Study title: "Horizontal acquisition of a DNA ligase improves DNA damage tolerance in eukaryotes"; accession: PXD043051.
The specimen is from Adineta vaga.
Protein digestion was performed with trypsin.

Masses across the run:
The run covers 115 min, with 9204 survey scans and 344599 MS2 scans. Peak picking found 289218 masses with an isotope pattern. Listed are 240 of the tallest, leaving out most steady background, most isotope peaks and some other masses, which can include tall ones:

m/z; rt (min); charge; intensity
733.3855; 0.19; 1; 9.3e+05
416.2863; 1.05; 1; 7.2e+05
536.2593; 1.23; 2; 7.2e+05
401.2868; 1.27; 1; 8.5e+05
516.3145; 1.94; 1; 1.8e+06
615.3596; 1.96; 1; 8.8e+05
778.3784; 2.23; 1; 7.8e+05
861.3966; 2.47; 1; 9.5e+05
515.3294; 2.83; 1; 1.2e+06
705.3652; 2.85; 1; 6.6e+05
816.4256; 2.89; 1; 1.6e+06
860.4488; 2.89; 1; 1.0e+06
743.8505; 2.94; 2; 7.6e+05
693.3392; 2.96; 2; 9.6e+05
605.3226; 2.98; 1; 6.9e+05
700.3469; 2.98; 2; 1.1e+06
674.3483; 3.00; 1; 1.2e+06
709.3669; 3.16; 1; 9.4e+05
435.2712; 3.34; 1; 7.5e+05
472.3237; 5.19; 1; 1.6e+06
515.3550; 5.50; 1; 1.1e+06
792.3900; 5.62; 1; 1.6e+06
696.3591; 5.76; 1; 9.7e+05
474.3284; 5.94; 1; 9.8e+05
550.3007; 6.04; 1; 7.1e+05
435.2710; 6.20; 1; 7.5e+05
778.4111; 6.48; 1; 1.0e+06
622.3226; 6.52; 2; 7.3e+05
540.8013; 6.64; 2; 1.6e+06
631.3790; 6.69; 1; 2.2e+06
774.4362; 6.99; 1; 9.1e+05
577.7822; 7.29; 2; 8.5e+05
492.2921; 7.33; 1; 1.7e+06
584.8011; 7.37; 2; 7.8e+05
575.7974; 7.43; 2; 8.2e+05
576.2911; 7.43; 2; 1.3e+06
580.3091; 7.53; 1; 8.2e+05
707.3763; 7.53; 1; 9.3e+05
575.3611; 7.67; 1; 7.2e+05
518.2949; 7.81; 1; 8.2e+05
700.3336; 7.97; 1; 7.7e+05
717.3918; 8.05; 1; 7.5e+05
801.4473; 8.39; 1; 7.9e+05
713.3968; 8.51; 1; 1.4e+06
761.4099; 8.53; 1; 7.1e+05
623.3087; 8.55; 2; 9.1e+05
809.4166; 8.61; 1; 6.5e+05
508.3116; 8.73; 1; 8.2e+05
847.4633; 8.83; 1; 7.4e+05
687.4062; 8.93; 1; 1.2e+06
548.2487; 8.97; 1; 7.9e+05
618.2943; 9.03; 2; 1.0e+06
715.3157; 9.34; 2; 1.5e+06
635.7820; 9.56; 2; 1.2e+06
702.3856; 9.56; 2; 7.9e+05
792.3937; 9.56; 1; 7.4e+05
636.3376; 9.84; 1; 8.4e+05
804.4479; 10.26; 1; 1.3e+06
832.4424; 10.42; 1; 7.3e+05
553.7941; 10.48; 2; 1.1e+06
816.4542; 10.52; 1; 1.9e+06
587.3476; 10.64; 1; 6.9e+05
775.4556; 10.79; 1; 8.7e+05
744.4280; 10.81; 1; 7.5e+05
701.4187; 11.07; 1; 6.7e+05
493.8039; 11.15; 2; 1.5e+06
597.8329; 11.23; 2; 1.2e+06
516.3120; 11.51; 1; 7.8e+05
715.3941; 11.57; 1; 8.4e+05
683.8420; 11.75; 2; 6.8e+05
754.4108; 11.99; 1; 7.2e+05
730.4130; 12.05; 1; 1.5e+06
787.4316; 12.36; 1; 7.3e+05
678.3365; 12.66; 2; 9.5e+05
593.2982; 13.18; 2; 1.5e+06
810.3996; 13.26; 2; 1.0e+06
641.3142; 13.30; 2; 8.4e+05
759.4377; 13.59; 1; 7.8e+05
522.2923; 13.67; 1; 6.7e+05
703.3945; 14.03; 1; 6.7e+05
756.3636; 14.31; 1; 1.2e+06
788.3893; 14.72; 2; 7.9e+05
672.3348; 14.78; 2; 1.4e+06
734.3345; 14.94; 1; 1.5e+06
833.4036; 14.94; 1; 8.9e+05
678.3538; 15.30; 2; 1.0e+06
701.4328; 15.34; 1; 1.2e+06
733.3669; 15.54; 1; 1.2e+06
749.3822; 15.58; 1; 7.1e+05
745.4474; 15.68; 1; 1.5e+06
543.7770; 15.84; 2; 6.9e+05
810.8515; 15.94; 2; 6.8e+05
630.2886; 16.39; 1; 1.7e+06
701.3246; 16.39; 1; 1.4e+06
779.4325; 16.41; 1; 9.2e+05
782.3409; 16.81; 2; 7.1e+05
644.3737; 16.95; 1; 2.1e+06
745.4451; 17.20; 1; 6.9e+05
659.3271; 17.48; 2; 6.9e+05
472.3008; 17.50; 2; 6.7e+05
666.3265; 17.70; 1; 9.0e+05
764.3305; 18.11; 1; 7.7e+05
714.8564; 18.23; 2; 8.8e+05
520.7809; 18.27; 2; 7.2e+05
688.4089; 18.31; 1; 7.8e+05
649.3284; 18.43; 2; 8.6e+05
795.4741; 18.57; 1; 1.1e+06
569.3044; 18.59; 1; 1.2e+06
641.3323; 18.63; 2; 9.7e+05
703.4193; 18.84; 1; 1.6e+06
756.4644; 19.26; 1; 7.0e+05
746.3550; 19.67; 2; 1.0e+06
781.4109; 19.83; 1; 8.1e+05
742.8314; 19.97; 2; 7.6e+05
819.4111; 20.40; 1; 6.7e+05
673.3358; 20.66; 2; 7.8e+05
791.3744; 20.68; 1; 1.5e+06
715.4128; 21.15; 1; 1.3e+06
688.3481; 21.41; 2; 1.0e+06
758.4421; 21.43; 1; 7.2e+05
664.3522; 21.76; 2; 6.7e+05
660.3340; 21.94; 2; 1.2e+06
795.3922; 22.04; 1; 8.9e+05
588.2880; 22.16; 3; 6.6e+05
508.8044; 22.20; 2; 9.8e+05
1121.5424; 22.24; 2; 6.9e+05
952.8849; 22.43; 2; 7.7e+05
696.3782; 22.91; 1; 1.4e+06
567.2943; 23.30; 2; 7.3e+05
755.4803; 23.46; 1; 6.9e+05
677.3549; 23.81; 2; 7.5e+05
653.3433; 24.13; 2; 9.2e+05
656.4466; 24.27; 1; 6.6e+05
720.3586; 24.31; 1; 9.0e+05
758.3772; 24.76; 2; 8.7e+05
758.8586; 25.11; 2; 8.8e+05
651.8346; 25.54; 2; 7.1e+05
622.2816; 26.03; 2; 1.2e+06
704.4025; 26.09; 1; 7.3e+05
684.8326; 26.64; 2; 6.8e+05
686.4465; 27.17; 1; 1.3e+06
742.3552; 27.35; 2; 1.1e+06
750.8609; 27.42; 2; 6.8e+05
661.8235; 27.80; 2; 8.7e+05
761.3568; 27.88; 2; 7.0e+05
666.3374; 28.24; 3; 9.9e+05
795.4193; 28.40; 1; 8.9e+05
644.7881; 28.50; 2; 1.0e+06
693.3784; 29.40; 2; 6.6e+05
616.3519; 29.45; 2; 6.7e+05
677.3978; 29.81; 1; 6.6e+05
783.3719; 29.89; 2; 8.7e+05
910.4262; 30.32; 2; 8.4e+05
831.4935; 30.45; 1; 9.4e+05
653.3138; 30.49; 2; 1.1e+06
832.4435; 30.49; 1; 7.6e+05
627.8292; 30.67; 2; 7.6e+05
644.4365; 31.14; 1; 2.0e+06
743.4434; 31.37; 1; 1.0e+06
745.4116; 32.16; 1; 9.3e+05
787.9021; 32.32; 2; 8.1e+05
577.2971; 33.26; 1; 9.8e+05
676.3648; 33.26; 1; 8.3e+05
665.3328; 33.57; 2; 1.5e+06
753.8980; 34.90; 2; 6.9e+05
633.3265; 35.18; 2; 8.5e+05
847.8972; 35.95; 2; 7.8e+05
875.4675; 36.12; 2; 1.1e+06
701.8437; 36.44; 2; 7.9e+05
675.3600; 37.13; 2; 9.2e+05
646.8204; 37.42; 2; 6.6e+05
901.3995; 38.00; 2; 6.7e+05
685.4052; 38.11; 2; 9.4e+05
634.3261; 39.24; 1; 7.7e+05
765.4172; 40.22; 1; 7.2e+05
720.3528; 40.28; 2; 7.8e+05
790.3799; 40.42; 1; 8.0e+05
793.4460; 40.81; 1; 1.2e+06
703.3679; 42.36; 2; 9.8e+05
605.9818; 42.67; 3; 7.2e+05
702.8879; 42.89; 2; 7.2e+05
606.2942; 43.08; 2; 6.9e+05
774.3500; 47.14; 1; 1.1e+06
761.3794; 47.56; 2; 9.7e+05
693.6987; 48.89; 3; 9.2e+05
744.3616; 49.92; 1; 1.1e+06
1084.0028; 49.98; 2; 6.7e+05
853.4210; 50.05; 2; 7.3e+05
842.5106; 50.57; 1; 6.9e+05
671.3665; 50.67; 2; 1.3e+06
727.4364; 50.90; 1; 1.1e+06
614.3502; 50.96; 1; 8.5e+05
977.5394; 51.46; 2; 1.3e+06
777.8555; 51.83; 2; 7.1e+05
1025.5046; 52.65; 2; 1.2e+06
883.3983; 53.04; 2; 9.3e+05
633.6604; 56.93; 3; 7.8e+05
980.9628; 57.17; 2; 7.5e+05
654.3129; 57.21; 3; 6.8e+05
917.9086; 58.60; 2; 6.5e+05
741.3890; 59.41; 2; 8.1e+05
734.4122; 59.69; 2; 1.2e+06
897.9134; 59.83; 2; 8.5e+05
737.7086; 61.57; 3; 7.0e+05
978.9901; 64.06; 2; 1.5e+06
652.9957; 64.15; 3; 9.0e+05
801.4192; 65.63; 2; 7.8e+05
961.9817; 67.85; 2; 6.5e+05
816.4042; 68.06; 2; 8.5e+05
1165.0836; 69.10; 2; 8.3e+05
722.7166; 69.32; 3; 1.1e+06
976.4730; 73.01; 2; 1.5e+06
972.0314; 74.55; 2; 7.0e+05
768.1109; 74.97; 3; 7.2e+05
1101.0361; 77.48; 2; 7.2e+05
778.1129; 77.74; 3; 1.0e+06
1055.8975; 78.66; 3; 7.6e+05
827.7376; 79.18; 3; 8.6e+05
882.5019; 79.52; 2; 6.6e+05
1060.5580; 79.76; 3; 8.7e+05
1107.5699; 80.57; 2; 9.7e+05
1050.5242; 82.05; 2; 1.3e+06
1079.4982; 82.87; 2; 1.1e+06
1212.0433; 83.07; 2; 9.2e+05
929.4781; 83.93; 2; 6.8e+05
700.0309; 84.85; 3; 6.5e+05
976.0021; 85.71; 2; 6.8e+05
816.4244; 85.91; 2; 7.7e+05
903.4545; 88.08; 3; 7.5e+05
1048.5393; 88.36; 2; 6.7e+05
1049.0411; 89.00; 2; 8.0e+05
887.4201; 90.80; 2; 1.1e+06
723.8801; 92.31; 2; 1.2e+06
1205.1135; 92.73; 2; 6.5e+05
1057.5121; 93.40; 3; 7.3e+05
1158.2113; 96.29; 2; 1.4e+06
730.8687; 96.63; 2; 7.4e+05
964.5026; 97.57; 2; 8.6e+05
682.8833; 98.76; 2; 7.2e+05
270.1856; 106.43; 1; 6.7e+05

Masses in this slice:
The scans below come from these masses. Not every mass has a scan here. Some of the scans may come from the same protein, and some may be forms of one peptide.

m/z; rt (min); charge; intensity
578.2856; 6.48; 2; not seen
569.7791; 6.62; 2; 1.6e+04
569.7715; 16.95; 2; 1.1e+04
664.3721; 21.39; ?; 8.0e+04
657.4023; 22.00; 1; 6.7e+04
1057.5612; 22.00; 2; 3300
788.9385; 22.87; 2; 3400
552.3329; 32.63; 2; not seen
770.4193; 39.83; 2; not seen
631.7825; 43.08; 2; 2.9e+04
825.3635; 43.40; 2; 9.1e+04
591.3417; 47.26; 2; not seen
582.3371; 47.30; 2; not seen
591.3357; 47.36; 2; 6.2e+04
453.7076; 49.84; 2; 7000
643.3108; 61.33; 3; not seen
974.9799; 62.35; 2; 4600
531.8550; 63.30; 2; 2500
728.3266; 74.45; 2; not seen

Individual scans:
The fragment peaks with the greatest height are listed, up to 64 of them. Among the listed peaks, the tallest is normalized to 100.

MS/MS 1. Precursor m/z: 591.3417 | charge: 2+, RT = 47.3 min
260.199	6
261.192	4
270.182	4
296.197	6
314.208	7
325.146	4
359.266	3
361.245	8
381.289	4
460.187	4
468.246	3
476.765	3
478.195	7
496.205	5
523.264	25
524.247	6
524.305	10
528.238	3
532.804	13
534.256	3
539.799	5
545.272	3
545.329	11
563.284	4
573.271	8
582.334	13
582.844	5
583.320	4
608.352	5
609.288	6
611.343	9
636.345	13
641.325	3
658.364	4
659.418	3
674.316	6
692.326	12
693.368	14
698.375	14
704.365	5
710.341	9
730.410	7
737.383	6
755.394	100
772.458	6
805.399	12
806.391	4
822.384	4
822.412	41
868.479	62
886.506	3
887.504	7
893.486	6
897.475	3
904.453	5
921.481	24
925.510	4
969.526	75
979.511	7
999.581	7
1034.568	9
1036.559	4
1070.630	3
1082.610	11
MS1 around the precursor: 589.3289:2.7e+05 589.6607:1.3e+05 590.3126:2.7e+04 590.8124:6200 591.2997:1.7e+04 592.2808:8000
Fragment ions:
y2	260.199
y3	361.245
y4	524.305
y5	611.343
y6	698.375
y7	755.394
y8	868.479
y9	969.526
y10	1082.610
b3	314.208
y7-18	737.383
y10-18^2+	532.804
b3-18	296.197
prec-18^2+	582.334
Plausible peptides: {"VLTLGSSYTIK": "99%"}
Source protein: Lipid/polyisoprenoid-binding YceI-like domain-containing protein (EDS130_LOCUS4257, A0A813S3Z9, Adineta ricciae)

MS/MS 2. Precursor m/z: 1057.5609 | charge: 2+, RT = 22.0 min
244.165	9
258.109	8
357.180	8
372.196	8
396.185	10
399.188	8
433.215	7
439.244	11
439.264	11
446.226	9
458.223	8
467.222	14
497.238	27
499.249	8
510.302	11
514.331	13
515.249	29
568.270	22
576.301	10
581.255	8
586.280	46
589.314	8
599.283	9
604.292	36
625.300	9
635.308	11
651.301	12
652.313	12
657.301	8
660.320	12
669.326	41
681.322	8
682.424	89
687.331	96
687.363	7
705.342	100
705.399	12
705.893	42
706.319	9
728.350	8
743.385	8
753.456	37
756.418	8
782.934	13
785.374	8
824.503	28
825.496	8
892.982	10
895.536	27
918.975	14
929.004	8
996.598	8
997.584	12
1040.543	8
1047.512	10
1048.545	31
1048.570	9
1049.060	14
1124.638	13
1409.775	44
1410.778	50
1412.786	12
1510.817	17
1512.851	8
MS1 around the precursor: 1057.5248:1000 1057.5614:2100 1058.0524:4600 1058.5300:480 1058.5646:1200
Fragment ions: none
Plausible peptides: not identified

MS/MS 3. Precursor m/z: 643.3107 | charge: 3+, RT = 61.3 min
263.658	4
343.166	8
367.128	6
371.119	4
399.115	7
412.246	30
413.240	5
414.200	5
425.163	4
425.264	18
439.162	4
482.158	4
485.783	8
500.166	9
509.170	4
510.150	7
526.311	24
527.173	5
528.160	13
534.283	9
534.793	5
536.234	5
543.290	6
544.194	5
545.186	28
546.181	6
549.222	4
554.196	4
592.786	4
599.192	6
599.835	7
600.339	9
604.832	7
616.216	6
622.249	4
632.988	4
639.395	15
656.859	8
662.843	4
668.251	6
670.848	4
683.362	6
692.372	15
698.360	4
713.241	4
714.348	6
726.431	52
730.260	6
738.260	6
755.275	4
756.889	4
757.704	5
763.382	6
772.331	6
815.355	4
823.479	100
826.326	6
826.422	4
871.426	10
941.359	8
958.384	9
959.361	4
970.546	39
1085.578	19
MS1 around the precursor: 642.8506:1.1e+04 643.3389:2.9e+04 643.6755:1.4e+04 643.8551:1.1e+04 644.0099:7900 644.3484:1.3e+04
Fragment ions:
y3	425.264
y4	526.311
y4^2+	263.658
y5	639.395
y6	726.431
y7	823.479
y7^2+	412.246
y8	970.546
y8^2+	485.783
y9	1085.578
y9^2+	543.290
y10^2+	599.835
y11^2+	656.859
y12^2+	692.372
y13^2+	756.889
y15^2+	871.426
b5	545.186
b6	616.216
b7	730.260
b9	958.384
y9-18^2+	534.283
y12-18^2+	683.362
b4-17	399.115
b5-18	527.173
b5-17	528.160
b6-17	599.192
b7-17	713.241
b8-17	826.326
b9-17	941.359
int ANLD	414.200
y10^2+ 13C	600.339
Plausible peptides: {"ADDNEANLDFPSITHIR": "99%"}
Source protein: Glutaminyl-peptide cyclotransferase (BJG266_LOCUS1310, A0A814YPU2, Adineta steineri)

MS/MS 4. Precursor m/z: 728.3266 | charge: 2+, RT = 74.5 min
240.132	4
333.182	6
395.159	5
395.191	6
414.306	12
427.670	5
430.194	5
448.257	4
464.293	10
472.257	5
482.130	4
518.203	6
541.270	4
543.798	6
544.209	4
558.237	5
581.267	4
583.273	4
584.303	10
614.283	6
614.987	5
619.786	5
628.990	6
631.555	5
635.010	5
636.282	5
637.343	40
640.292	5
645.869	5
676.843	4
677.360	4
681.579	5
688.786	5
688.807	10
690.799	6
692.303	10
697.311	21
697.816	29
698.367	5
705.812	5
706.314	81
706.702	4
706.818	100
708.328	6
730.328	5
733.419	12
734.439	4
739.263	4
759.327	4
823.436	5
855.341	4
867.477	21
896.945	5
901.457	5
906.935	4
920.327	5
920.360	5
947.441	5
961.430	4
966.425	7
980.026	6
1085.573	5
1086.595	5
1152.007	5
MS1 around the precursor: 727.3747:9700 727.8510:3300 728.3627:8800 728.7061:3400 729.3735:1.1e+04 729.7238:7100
Fragment ions: none
Plausible peptides: unknown

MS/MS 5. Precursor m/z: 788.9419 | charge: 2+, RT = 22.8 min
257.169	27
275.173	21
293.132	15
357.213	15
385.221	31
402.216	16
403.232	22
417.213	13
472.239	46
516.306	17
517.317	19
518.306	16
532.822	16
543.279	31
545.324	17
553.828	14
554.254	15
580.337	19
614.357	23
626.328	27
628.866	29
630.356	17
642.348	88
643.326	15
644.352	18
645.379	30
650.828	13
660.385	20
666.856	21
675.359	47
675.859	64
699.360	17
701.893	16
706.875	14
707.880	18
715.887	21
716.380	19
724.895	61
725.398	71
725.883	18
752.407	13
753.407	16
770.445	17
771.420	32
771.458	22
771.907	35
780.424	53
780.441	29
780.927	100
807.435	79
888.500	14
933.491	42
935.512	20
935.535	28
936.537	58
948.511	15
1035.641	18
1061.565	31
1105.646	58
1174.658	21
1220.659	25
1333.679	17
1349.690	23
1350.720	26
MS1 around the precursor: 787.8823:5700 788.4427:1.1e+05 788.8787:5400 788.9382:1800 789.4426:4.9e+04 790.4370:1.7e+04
Fragment ions: none
Plausible peptides: unknown

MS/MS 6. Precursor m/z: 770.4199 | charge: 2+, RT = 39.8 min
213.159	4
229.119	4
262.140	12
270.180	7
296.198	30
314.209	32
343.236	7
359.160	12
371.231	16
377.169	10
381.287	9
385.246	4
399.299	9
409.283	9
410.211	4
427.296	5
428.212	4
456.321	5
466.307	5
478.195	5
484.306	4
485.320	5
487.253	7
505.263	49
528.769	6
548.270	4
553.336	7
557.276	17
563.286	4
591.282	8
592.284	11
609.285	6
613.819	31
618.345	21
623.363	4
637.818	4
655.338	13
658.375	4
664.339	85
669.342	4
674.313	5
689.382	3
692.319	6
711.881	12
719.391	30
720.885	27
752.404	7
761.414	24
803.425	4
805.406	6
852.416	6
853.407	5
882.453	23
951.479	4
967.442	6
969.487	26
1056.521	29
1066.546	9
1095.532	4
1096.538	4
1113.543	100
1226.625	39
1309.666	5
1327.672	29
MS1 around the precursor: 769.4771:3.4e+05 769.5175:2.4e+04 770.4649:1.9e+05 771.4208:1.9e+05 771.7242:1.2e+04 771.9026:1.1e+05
Compared with scan 1, this peptide measures about 358.16 Da heavier. The peaks in common include that scan's b3. Shifted by that mass: scan 1's y2 to 618.345 (y5 here), y3 to 719.391 (y6 here), y4 to 882.453 (y7 here), y5 to 969.487 (y8 here), y6 to 1056.521 (y9 here).
Fragment ions:
y2	262.140
y3	377.169
y4	505.263
y5	618.345
y6	719.391
y7	882.453
y8	969.487
y9	1056.521
y9^2+	528.769
y10	1113.543
y10^2+	557.276
y11	1226.625
y11^2+	613.819
y12	1327.672
y12^2+	664.339
y13^2+	720.885
b2	213.159
b3	314.209
b4	427.296
b5	484.306
b7	658.375
y3-18	359.160
y4-18	487.253
y8-18	951.479
y10-18	1095.532
y10-18^2+	548.270
y12-18	1309.666
y12-18^2+	655.338
y13-18^2+	711.881
b3-18	296.198
b4-18	409.283
b5-18	466.307
b6-18	553.336
b8-18	803.425
a4	399.299
a5	456.321
prec-18^2+	761.414
int TIK	343.236
int LTLG	385.246
y10-18 13C	1096.538
Plausible peptides: {"VLTLGSSYTIKDDK": "99%"}
Source protein: Lipid/polyisoprenoid-binding YceI-like domain-containing protein (EDS130_LOCUS4257, A0A813S3Z9, Adineta ricciae)

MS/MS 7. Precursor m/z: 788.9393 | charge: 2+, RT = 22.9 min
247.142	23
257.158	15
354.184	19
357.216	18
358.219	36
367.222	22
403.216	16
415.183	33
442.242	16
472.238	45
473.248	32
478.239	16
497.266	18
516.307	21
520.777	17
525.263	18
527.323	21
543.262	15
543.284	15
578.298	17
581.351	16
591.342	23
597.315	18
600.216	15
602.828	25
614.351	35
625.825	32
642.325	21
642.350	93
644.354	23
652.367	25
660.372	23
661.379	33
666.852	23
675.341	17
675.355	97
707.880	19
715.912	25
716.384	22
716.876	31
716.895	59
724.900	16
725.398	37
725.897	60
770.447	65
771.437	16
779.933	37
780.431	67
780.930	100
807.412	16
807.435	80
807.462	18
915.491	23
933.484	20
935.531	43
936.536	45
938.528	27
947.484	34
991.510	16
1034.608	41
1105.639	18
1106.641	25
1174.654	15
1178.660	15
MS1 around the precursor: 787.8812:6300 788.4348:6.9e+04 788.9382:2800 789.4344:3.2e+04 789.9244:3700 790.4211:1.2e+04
Fragment ions: none
Plausible peptides: no reliable match

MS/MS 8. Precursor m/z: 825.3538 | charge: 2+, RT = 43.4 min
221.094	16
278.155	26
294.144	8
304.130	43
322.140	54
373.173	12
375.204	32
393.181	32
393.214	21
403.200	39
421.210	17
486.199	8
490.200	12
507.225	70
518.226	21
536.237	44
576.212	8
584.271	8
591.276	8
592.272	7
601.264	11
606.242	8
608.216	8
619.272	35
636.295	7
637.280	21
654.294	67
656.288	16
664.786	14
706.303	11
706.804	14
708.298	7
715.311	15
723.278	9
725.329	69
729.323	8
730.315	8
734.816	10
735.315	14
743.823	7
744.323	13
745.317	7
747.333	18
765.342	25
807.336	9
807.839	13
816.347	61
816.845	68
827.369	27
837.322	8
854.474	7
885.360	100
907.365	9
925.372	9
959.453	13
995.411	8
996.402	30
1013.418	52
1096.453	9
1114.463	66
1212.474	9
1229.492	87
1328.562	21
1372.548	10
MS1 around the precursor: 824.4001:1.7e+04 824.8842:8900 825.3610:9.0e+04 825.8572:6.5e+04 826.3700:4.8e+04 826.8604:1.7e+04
Fragment ions:
y2	278.155
y3	393.181
y4	507.225
y5	654.294
y6	725.329
y7	885.360
y8	1013.418
y9	1114.463
y10	1229.492
y11	1328.562
y11^2+	664.786
y12^2+	715.311
y13^2+	743.823
b2	221.094
b3	322.140
b4	421.210
b5	536.237
b6	637.280
b7	765.342
b8	925.372
b9	996.402
b12	1372.548
y4-17	490.200
y6-17	708.298
y8-18	995.411
y9-18	1096.453
y10-17	1212.474
y10-18^2+	606.242
y12-18^2+	706.303
y12-17^2+	706.804
y13-18^2+	734.816
y13-17^2+	735.315
b3-18	304.130
b4-18	403.200
b5-18	518.226
b6-18	619.272
b7-18	747.333
b8-18	907.365
a3	294.144
a4	393.214
prec-18^2+	816.347
prec-17^2+	816.845
int GTVD	373.173
Plausible peptides: {"YGTVDTQC(cam)AFNDMK": "99%"}
Source protein: Metal-binding protein (B3VZZ4, Adineta vaga)

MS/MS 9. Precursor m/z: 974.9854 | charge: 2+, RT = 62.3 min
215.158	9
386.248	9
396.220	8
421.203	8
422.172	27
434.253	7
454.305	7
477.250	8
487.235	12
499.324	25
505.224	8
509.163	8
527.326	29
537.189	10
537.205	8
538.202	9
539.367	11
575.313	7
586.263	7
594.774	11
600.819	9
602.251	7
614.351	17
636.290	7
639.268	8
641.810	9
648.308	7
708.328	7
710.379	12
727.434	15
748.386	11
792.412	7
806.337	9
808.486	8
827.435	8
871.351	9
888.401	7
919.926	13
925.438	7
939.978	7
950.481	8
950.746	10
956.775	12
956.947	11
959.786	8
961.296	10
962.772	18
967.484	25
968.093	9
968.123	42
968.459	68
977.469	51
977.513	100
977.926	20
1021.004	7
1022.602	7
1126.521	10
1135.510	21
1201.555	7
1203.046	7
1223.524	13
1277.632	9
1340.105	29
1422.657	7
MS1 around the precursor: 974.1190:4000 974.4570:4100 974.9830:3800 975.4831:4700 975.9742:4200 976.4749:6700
Fragment ions:
y3	422.172
y4	537.205
y9	1135.510
y12	1422.657
b5	527.326
b6	614.351
b7	727.434
b11^2+	600.819
Plausible peptides: {"KGDLISLSEQELVDC(cam)DK": "90%"}
Source protein: Uncharacterized protein (EDS130_LOCUS14119, A0A814FW87, Adineta ricciae)

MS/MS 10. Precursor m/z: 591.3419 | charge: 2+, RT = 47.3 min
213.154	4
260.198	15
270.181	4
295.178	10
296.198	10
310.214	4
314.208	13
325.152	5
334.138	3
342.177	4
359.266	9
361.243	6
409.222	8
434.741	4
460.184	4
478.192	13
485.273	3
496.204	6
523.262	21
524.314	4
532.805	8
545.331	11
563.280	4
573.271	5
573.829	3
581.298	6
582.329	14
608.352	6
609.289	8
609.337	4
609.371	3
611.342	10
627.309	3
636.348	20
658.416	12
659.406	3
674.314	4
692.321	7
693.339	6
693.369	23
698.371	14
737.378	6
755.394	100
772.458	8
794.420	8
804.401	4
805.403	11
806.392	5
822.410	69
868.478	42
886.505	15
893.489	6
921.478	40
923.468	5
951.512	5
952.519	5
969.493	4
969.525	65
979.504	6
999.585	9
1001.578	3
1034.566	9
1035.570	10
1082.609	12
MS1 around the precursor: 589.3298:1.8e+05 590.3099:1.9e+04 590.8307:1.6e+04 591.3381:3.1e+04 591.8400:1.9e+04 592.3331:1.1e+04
The same precursor as scan 1 and at about the same time. Shared peaks include that scan's y3, y4, y5, y6, y7, y8, y9 and y10.
Fragment ions:
y2	260.198
y3	361.243
y4	524.314
y5	611.342
y6	698.371
y7	755.394
y8	868.478
y8^2+	434.741
y9	969.525
y9^2+	485.273
y10	1082.609
b3	314.208
b10	1035.570
y7-18	737.378
y9-18	951.512
y10-18^2+	532.805
b3-18	296.198
prec-18^2+	582.329
y9-18 13C	952.519
Plausible peptides: {"VLTLGSSYTIK": "99%"}
Source protein: Lipid/polyisoprenoid-binding YceI-like domain-containing protein (EDS130_LOCUS4257, A0A813S3Z9, Adineta ricciae)

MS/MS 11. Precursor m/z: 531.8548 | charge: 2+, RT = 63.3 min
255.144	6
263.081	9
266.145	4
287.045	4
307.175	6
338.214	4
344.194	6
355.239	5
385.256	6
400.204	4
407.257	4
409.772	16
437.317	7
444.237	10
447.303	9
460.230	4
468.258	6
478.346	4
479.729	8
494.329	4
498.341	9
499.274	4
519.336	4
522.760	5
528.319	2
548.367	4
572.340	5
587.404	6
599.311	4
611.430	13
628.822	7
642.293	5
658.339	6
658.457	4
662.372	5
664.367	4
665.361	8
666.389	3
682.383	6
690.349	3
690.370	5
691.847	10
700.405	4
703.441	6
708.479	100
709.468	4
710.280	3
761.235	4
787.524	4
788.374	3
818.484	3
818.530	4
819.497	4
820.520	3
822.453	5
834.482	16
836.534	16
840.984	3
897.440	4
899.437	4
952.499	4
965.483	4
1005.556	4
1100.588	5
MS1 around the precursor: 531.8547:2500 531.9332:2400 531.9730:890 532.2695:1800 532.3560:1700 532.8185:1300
Fragment ions:
y3	385.256
y4	498.341
y5	611.430
y6	708.479
y7	836.534
b3	355.239
y2-17	255.144
y7-17	819.497
b3-17	338.214
int PLLI	437.317
Plausible peptides: {"LLQPLLIPR": "99%"}
Source protein: Glutaminyl-peptide cyclotransferase (BJG266_LOCUS1310, A0A814YPU2, Adineta steineri)

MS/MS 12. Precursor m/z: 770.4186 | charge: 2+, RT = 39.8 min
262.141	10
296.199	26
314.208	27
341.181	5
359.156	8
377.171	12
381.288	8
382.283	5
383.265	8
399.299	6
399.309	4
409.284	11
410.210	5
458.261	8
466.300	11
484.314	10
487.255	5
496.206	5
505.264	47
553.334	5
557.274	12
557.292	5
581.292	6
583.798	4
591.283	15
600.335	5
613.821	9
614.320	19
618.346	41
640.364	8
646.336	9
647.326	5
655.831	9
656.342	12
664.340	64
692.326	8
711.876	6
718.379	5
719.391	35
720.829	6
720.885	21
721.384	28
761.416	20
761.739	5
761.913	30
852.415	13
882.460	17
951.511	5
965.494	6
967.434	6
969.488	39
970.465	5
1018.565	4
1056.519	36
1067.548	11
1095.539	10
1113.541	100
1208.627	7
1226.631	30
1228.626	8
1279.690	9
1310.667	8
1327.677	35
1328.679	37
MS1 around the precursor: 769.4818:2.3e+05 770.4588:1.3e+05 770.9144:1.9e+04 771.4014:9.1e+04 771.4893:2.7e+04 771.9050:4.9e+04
The same precursor as scan 6 and at about the same time. Recurring here: that scan's y9, y10, y10^2+, y11, y11^2+, y12, y12^2+ and y13^2+.
Fragment ions:
y2	262.141
y3	377.171
y4	505.264
y5	618.346
y6	719.391
y7	882.460
y8	969.488
y9	1056.519
y10	1113.541
y10^2+	557.274
y11	1226.631
y11^2+	613.821
y12	1327.677
y12^2+	664.340
y13^2+	720.885
b3	314.208
b5	484.314
y3-18	359.156
y4-18	487.255
y5-18	600.335
y10-18	1095.539
y11-18	1208.627
y12-17	1310.667
y12-17^2+	655.831
y13-18^2+	711.876
b3-18	296.199
b4-18	409.284
b5-18	466.300
b6-18	553.334
b7-18	640.364
prec-18^2+	761.416
prec-17^2+	761.913
int TIKD	458.261
y13^2+ 13C	721.384
y12 13C	1328.679
Plausible peptides: {"VLTLGSSYTIKDDK": "99%"}
Source protein: Lipid/polyisoprenoid-binding YceI-like domain-containing protein (EDS130_LOCUS4257, A0A813S3Z9, Adineta ricciae)

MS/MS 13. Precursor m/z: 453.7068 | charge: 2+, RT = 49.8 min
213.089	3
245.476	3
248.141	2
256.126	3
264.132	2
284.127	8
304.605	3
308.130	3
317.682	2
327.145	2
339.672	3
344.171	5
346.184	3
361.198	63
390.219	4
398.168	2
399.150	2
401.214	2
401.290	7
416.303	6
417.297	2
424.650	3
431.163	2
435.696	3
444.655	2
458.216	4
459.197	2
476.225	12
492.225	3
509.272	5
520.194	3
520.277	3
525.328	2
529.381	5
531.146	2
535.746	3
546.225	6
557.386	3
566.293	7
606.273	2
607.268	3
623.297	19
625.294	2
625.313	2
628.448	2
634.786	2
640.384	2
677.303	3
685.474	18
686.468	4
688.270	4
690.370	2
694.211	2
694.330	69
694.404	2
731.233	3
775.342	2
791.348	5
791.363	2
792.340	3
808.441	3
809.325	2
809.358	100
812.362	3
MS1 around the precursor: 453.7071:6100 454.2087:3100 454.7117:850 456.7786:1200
Fragment ions:
y2	361.198
y3	476.225
y4	623.297
y5	694.330
y6	809.358
b2	213.089
b3	284.127
b5	546.225
y2-17	344.171
y3-18	458.216
y3-17	459.197
y4-17	606.273
y5-17	677.303
y6-18	791.348
y6-17	792.340
a3	256.126
Plausible peptides: {"PDAFDWR": "99%"}
Source protein: Uncharacterized protein (EDS130_LOCUS14119, A0A814FW87, Adineta ricciae)

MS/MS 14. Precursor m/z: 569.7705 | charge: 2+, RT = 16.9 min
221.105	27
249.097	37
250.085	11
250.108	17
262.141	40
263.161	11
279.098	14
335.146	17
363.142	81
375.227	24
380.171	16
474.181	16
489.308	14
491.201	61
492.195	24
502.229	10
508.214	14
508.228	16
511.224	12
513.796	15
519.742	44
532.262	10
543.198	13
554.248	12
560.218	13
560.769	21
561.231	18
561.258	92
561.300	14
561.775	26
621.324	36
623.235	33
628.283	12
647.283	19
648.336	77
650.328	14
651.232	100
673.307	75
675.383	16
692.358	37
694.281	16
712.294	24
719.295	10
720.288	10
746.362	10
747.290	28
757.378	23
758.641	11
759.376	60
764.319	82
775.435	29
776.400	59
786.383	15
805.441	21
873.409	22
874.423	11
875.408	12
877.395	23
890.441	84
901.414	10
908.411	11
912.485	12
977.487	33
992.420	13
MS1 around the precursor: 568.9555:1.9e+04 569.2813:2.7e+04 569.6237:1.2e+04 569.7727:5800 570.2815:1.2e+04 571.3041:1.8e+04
Fragment ions:
y2	262.141
y3	375.227
y5	648.336
y6	776.400
y7	890.441
b2	249.097
b3	363.142
b4	491.201
b5	651.232
b6	764.319
b7	877.395
b8	992.420
y6-17	759.376
y7-17	873.409
b4-17	474.181
b6-17	747.290
a2	221.105
a3	335.146
a5	623.235
prec-18^2+	560.769
prec-17^2+	561.258
int HNQ	380.171
Plausible peptides: {"(pyro)-QHNQC(cam)LLDK": "99%"}
Source protein: Uncharacterized protein (EDS130_LOCUS14119, A0A814FW87, Adineta ricciae)

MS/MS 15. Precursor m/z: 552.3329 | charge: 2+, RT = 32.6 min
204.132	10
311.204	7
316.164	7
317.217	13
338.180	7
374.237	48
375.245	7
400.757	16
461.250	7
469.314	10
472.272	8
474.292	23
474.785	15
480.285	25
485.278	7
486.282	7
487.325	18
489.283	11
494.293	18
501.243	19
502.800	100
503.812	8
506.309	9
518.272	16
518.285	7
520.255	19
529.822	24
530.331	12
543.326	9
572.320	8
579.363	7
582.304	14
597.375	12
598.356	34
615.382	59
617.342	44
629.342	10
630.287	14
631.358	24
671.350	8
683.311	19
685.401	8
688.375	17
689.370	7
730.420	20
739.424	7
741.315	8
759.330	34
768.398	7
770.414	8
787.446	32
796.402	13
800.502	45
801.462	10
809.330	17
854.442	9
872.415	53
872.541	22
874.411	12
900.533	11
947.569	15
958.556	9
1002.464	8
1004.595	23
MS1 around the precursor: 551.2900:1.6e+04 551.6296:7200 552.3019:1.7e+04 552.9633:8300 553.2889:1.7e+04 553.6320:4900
Fragment ions:
y2	204.132
y3	317.217
y4	374.237
y5	487.325
y6	615.382
y7	800.502
y7^2+	400.757
y8	947.569
y8^2+	474.292
y9	1004.595
y9^2+	502.800
b4	489.283
b5	617.342
b6	730.420
b7	787.446
b8	900.533
y6-17	598.356
y9-17^2+	494.293
b7-17	770.414
a8	872.541
prec-18^2+	543.326
int FK(cam)Q	461.250
int GFK(cam)Q	518.272
Plausible peptides: {"VGFK(cam)QLGLGK": "90%"}
Source protein: Lipid/polyisoprenoid-binding YceI-like domain-containing protein (EDS130_LOCUS4257, A0A813S3Z9, Adineta ricciae)

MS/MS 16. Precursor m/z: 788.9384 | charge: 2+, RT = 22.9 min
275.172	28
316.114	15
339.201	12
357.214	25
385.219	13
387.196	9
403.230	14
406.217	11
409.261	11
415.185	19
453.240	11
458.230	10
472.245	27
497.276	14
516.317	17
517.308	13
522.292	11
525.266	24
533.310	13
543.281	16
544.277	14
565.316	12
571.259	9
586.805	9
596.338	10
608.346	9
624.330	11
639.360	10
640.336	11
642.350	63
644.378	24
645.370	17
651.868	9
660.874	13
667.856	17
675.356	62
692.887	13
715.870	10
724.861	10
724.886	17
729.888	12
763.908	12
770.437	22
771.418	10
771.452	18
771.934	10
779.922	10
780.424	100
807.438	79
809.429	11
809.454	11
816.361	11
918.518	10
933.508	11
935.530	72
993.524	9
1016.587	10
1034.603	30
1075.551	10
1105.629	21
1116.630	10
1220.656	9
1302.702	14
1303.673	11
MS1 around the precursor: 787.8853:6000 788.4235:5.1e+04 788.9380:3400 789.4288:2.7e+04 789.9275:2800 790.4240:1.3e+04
Fragment ions: none
Plausible peptides: unknown

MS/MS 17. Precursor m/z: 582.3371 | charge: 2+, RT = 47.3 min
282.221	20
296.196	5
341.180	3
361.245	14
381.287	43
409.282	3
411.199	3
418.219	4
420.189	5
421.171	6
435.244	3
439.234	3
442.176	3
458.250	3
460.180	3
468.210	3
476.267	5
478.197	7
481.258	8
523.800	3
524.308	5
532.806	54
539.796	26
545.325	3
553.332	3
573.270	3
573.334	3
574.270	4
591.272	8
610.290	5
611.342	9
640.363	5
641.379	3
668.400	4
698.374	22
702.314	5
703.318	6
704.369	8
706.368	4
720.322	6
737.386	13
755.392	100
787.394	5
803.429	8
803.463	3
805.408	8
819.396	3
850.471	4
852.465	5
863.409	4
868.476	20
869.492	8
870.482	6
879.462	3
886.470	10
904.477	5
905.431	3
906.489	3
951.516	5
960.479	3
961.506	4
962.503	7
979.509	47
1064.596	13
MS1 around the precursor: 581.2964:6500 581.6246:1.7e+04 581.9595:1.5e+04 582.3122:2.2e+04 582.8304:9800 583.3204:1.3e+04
Relative to scan 1, the neutral mass is about 18.01 Da lighter. Shared peaks include that scan's y3, y4, y5, y6, y7 and y8. Shifted by that mass: that scan's b3 to 296.196, y9 to 951.516, y10 to 1064.596.
Fragment ions:
y3	361.245
y4	524.308
y5	611.342
y6	698.374
y7	755.392
y8	868.476
y9	951.516
y9^2+	476.267
y10	1064.596
y10^2+	532.806
b3	296.196
b4	409.282
b6	553.332
b7	640.363
b8	803.429
b9	904.477
y6-17^2+	341.180
y7-18	737.386
y8-18	850.471
y10-18^2+	523.800
b9-18	886.470
a4	381.287
prec-18^2+	573.334
Plausible peptides: {"VLT(-h2o)LGSSYTIK": "90%"}
Source protein: Lipid/polyisoprenoid-binding YceI-like domain-containing protein (EDS130_LOCUS4257, A0A813S3Z9, Adineta ricciae)

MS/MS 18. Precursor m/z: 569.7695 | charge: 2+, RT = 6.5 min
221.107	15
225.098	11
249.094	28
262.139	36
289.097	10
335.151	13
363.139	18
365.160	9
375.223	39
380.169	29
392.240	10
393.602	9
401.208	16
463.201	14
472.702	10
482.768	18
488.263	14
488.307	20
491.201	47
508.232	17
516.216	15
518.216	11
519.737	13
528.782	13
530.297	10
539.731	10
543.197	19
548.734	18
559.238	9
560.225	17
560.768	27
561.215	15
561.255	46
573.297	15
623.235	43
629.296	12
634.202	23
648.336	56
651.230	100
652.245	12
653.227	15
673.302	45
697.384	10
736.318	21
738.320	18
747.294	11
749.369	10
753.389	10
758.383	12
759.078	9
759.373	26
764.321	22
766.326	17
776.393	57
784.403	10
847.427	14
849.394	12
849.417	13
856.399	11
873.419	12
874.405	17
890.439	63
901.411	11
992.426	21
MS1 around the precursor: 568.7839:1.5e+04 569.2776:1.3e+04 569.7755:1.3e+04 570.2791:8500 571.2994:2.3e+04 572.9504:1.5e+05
Same precursor as scan 14, but 10 min earlier. Shared peaks include scan 14's b5, b6, b8, y2, y3, y5, y6 and y7.
Fragment ions:
y2	262.139
y3	375.223
y4	488.307
y5	648.336
y6	776.393
y7	890.439
b2	249.094
b3	363.139
b4	491.201
b5	651.230
b6	764.321
b8	992.426
y6-18	758.383
y6-17	759.373
y7-17	873.419
b5-17	634.202
b6-17	747.294
a2	221.107
a4	463.201
a5	623.235
a6	736.318
prec-18^2+	560.768
prec-17^2+	561.255
int QC(cam)	289.097
int HNQ	380.169
Plausible peptides: {"(pyro)-QHNQC(cam)LLDK": "99%"}
Source protein: Uncharacterized protein (EDS130_LOCUS14119, A0A814FW87, Adineta ricciae)

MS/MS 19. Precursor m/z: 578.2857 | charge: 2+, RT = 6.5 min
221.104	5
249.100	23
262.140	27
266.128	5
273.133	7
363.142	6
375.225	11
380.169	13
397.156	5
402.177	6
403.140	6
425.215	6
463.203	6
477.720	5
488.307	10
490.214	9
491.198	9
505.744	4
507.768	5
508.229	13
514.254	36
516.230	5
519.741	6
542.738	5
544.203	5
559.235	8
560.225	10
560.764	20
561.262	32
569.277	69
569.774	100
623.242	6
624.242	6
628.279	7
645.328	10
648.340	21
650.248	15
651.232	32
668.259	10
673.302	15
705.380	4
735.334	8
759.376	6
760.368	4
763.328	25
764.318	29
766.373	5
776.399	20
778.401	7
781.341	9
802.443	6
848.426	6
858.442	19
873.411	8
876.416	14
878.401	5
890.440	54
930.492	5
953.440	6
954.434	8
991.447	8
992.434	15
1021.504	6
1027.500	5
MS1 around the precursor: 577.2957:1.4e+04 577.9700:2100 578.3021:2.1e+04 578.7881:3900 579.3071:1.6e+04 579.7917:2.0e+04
Relative to scan 14, this peptide measures about 17.03 Da heavier. Recurring here: that scan's y2, y3, y5, y6 and y7. Moved by the same mass: that scan's b2 to 266.128, b3 to 380.169, b4 to 508.229, b5 to 668.259, b6 to 781.341.
Fragment ions:
y2	262.140
y3	375.225
y4	488.307
y5	648.340
y6	776.399
y7	890.440
y8	1027.500
y8^2+	514.254
b2	266.128
b3	380.169
b4	508.229
b5	668.259
b6	781.341
y6-17	759.376
y7-17	873.411
y8-17^2+	505.744
b2-17	249.100
b3-17	363.142
b4-18	490.214
b4-17	491.198
b5-18	650.248
b5-17	651.232
b6-18	763.328
b6-17	764.318
b7-18	876.416
b8-18	991.447
b8-17	992.434
prec-18^2+	569.277
prec-17^2+	569.774
int NQC(cam)	403.140
Plausible peptides: {"QHNQC(cam)LLDK": "99%"}
Source protein: Uncharacterized protein (EDS130_LOCUS14119, A0A814FW87, Adineta ricciae)

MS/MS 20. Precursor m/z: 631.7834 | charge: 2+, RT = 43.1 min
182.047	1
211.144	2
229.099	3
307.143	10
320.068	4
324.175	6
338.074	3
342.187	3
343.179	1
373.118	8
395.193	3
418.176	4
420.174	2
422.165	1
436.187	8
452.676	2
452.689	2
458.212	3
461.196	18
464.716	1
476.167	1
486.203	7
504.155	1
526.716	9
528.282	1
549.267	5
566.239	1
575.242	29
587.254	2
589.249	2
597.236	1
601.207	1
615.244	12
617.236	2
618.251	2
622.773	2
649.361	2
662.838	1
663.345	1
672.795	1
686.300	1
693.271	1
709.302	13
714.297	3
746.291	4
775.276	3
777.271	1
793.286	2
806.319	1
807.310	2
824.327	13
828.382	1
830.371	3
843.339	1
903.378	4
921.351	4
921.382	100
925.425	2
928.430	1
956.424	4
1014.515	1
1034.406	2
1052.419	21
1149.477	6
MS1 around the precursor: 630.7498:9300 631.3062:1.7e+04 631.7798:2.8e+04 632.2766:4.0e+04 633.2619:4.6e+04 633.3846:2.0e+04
Fragment ions:
y2	307.143
y3	436.187
y4	549.267
y5	709.302
y6	824.327
y7	921.382
y7^2+	461.196
y8	1052.419
y8^2+	526.716
y9	1149.477
y9^2+	575.242
b2	211.144
b3	342.187
b6	714.297
b8	956.424
y3-18	418.176
y6-18	806.319
y6-17	807.310
y7-18	903.378
y7-17^2+	452.676
y8-18	1034.406
y9-18^2+	566.239
b3-18	324.175
a6	686.300
a8	928.430
prec-18^2+	622.773
int PM	229.099
int PDC(cam)	373.118
int PDC(cam)I	486.203
int PDC(cam)IE	615.244
int PDC(cam)IEC(cam)	775.276
Plausible peptides: {"LPMPDC(cam)IEC(cam)K": "90%", "LPMPDC(cam)LEC(cam)K": "10%"}
Source protein: Metal-binding protein (B3VZZ4, Adineta vaga)

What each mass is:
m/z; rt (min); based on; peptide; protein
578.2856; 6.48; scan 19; QHNQC(cam)LLDK; Uncharacterized protein (A0A814FW87)
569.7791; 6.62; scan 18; (pyro)-QHNQC(cam)LLDK; Uncharacterized protein (A0A814FW87)
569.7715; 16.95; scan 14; (pyro)-QHNQC(cam)LLDK; Uncharacterized protein (A0A814FW87)
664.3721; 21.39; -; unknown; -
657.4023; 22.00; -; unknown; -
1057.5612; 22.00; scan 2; unknown; -
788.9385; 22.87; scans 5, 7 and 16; unknown; -
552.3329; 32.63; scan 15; VGFK(cam)QLGLGK; Lipid/polyisoprenoid-binding YceI-like domain-containing protein (A0A813S3Z9)
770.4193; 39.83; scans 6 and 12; VLTLGSSYTIKDDK; Lipid/polyisoprenoid-binding YceI-like domain-containing protein (A0A813S3Z9)
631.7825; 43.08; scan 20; LPMPDC(cam)IEC(cam)K; Metal-binding protein (B3VZZ4)
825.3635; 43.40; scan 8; YGTVDTQC(cam)AFNDMK; Metal-binding protein (B3VZZ4)
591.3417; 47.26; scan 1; VLTLGSSYTIK; Lipid/polyisoprenoid-binding YceI-like domain-containing protein (A0A813S3Z9)
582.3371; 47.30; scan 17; VLT(-h2o)LGSSYTIK; Lipid/polyisoprenoid-binding YceI-like domain-containing protein (A0A813S3Z9)
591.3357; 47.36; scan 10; VLTLGSSYTIK; Lipid/polyisoprenoid-binding YceI-like domain-containing protein (A0A813S3Z9)
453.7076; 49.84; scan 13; PDAFDWR; Uncharacterized protein (A0A814FW87)
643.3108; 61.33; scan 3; ADDNEANLDFPSITHIR; Glutaminyl-peptide cyclotransferase (A0A814YPU2)
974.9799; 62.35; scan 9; KGDLISLSEQELVDC(cam)DK; Uncharacterized protein (A0A814FW87)
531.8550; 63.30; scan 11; LLQPLLIPR; Glutaminyl-peptide cyclotransferase (A0A814YPU2)
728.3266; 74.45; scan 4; unknown; -

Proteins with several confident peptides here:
- Scans 1, 6, 10, 12, 15 and 17: 3 peptides of Lipid/polyisoprenoid-binding YceI-like domain-containing protein (EDS130_LOCUS4257, A0A813S3Z9, Adineta ricciae). These scans cover residues 40-53 and 60-69 of its 190 residues.
- Scans 3 and 11: 2 peptides of Glutaminyl-peptide cyclotransferase (BJG266_LOCUS1310, A0A814YPU2, Adineta steineri). These scans cover residues 69-77 and 321-337 of its 355 residues.
- Scans 8 and 20: 2 peptides of Metal-binding protein (B3VZZ4, Adineta vaga). These scans cover residues 36-49 and 58-67 of its 130 residues.
- Scans 9, 13, 14, 18 and 19: 3 peptides of Uncharacterized protein (EDS130_LOCUS14119, A0A814FW87, Adineta ricciae). These scans cover residues 251-257, 291-307 and 342-350 of its 468 residues.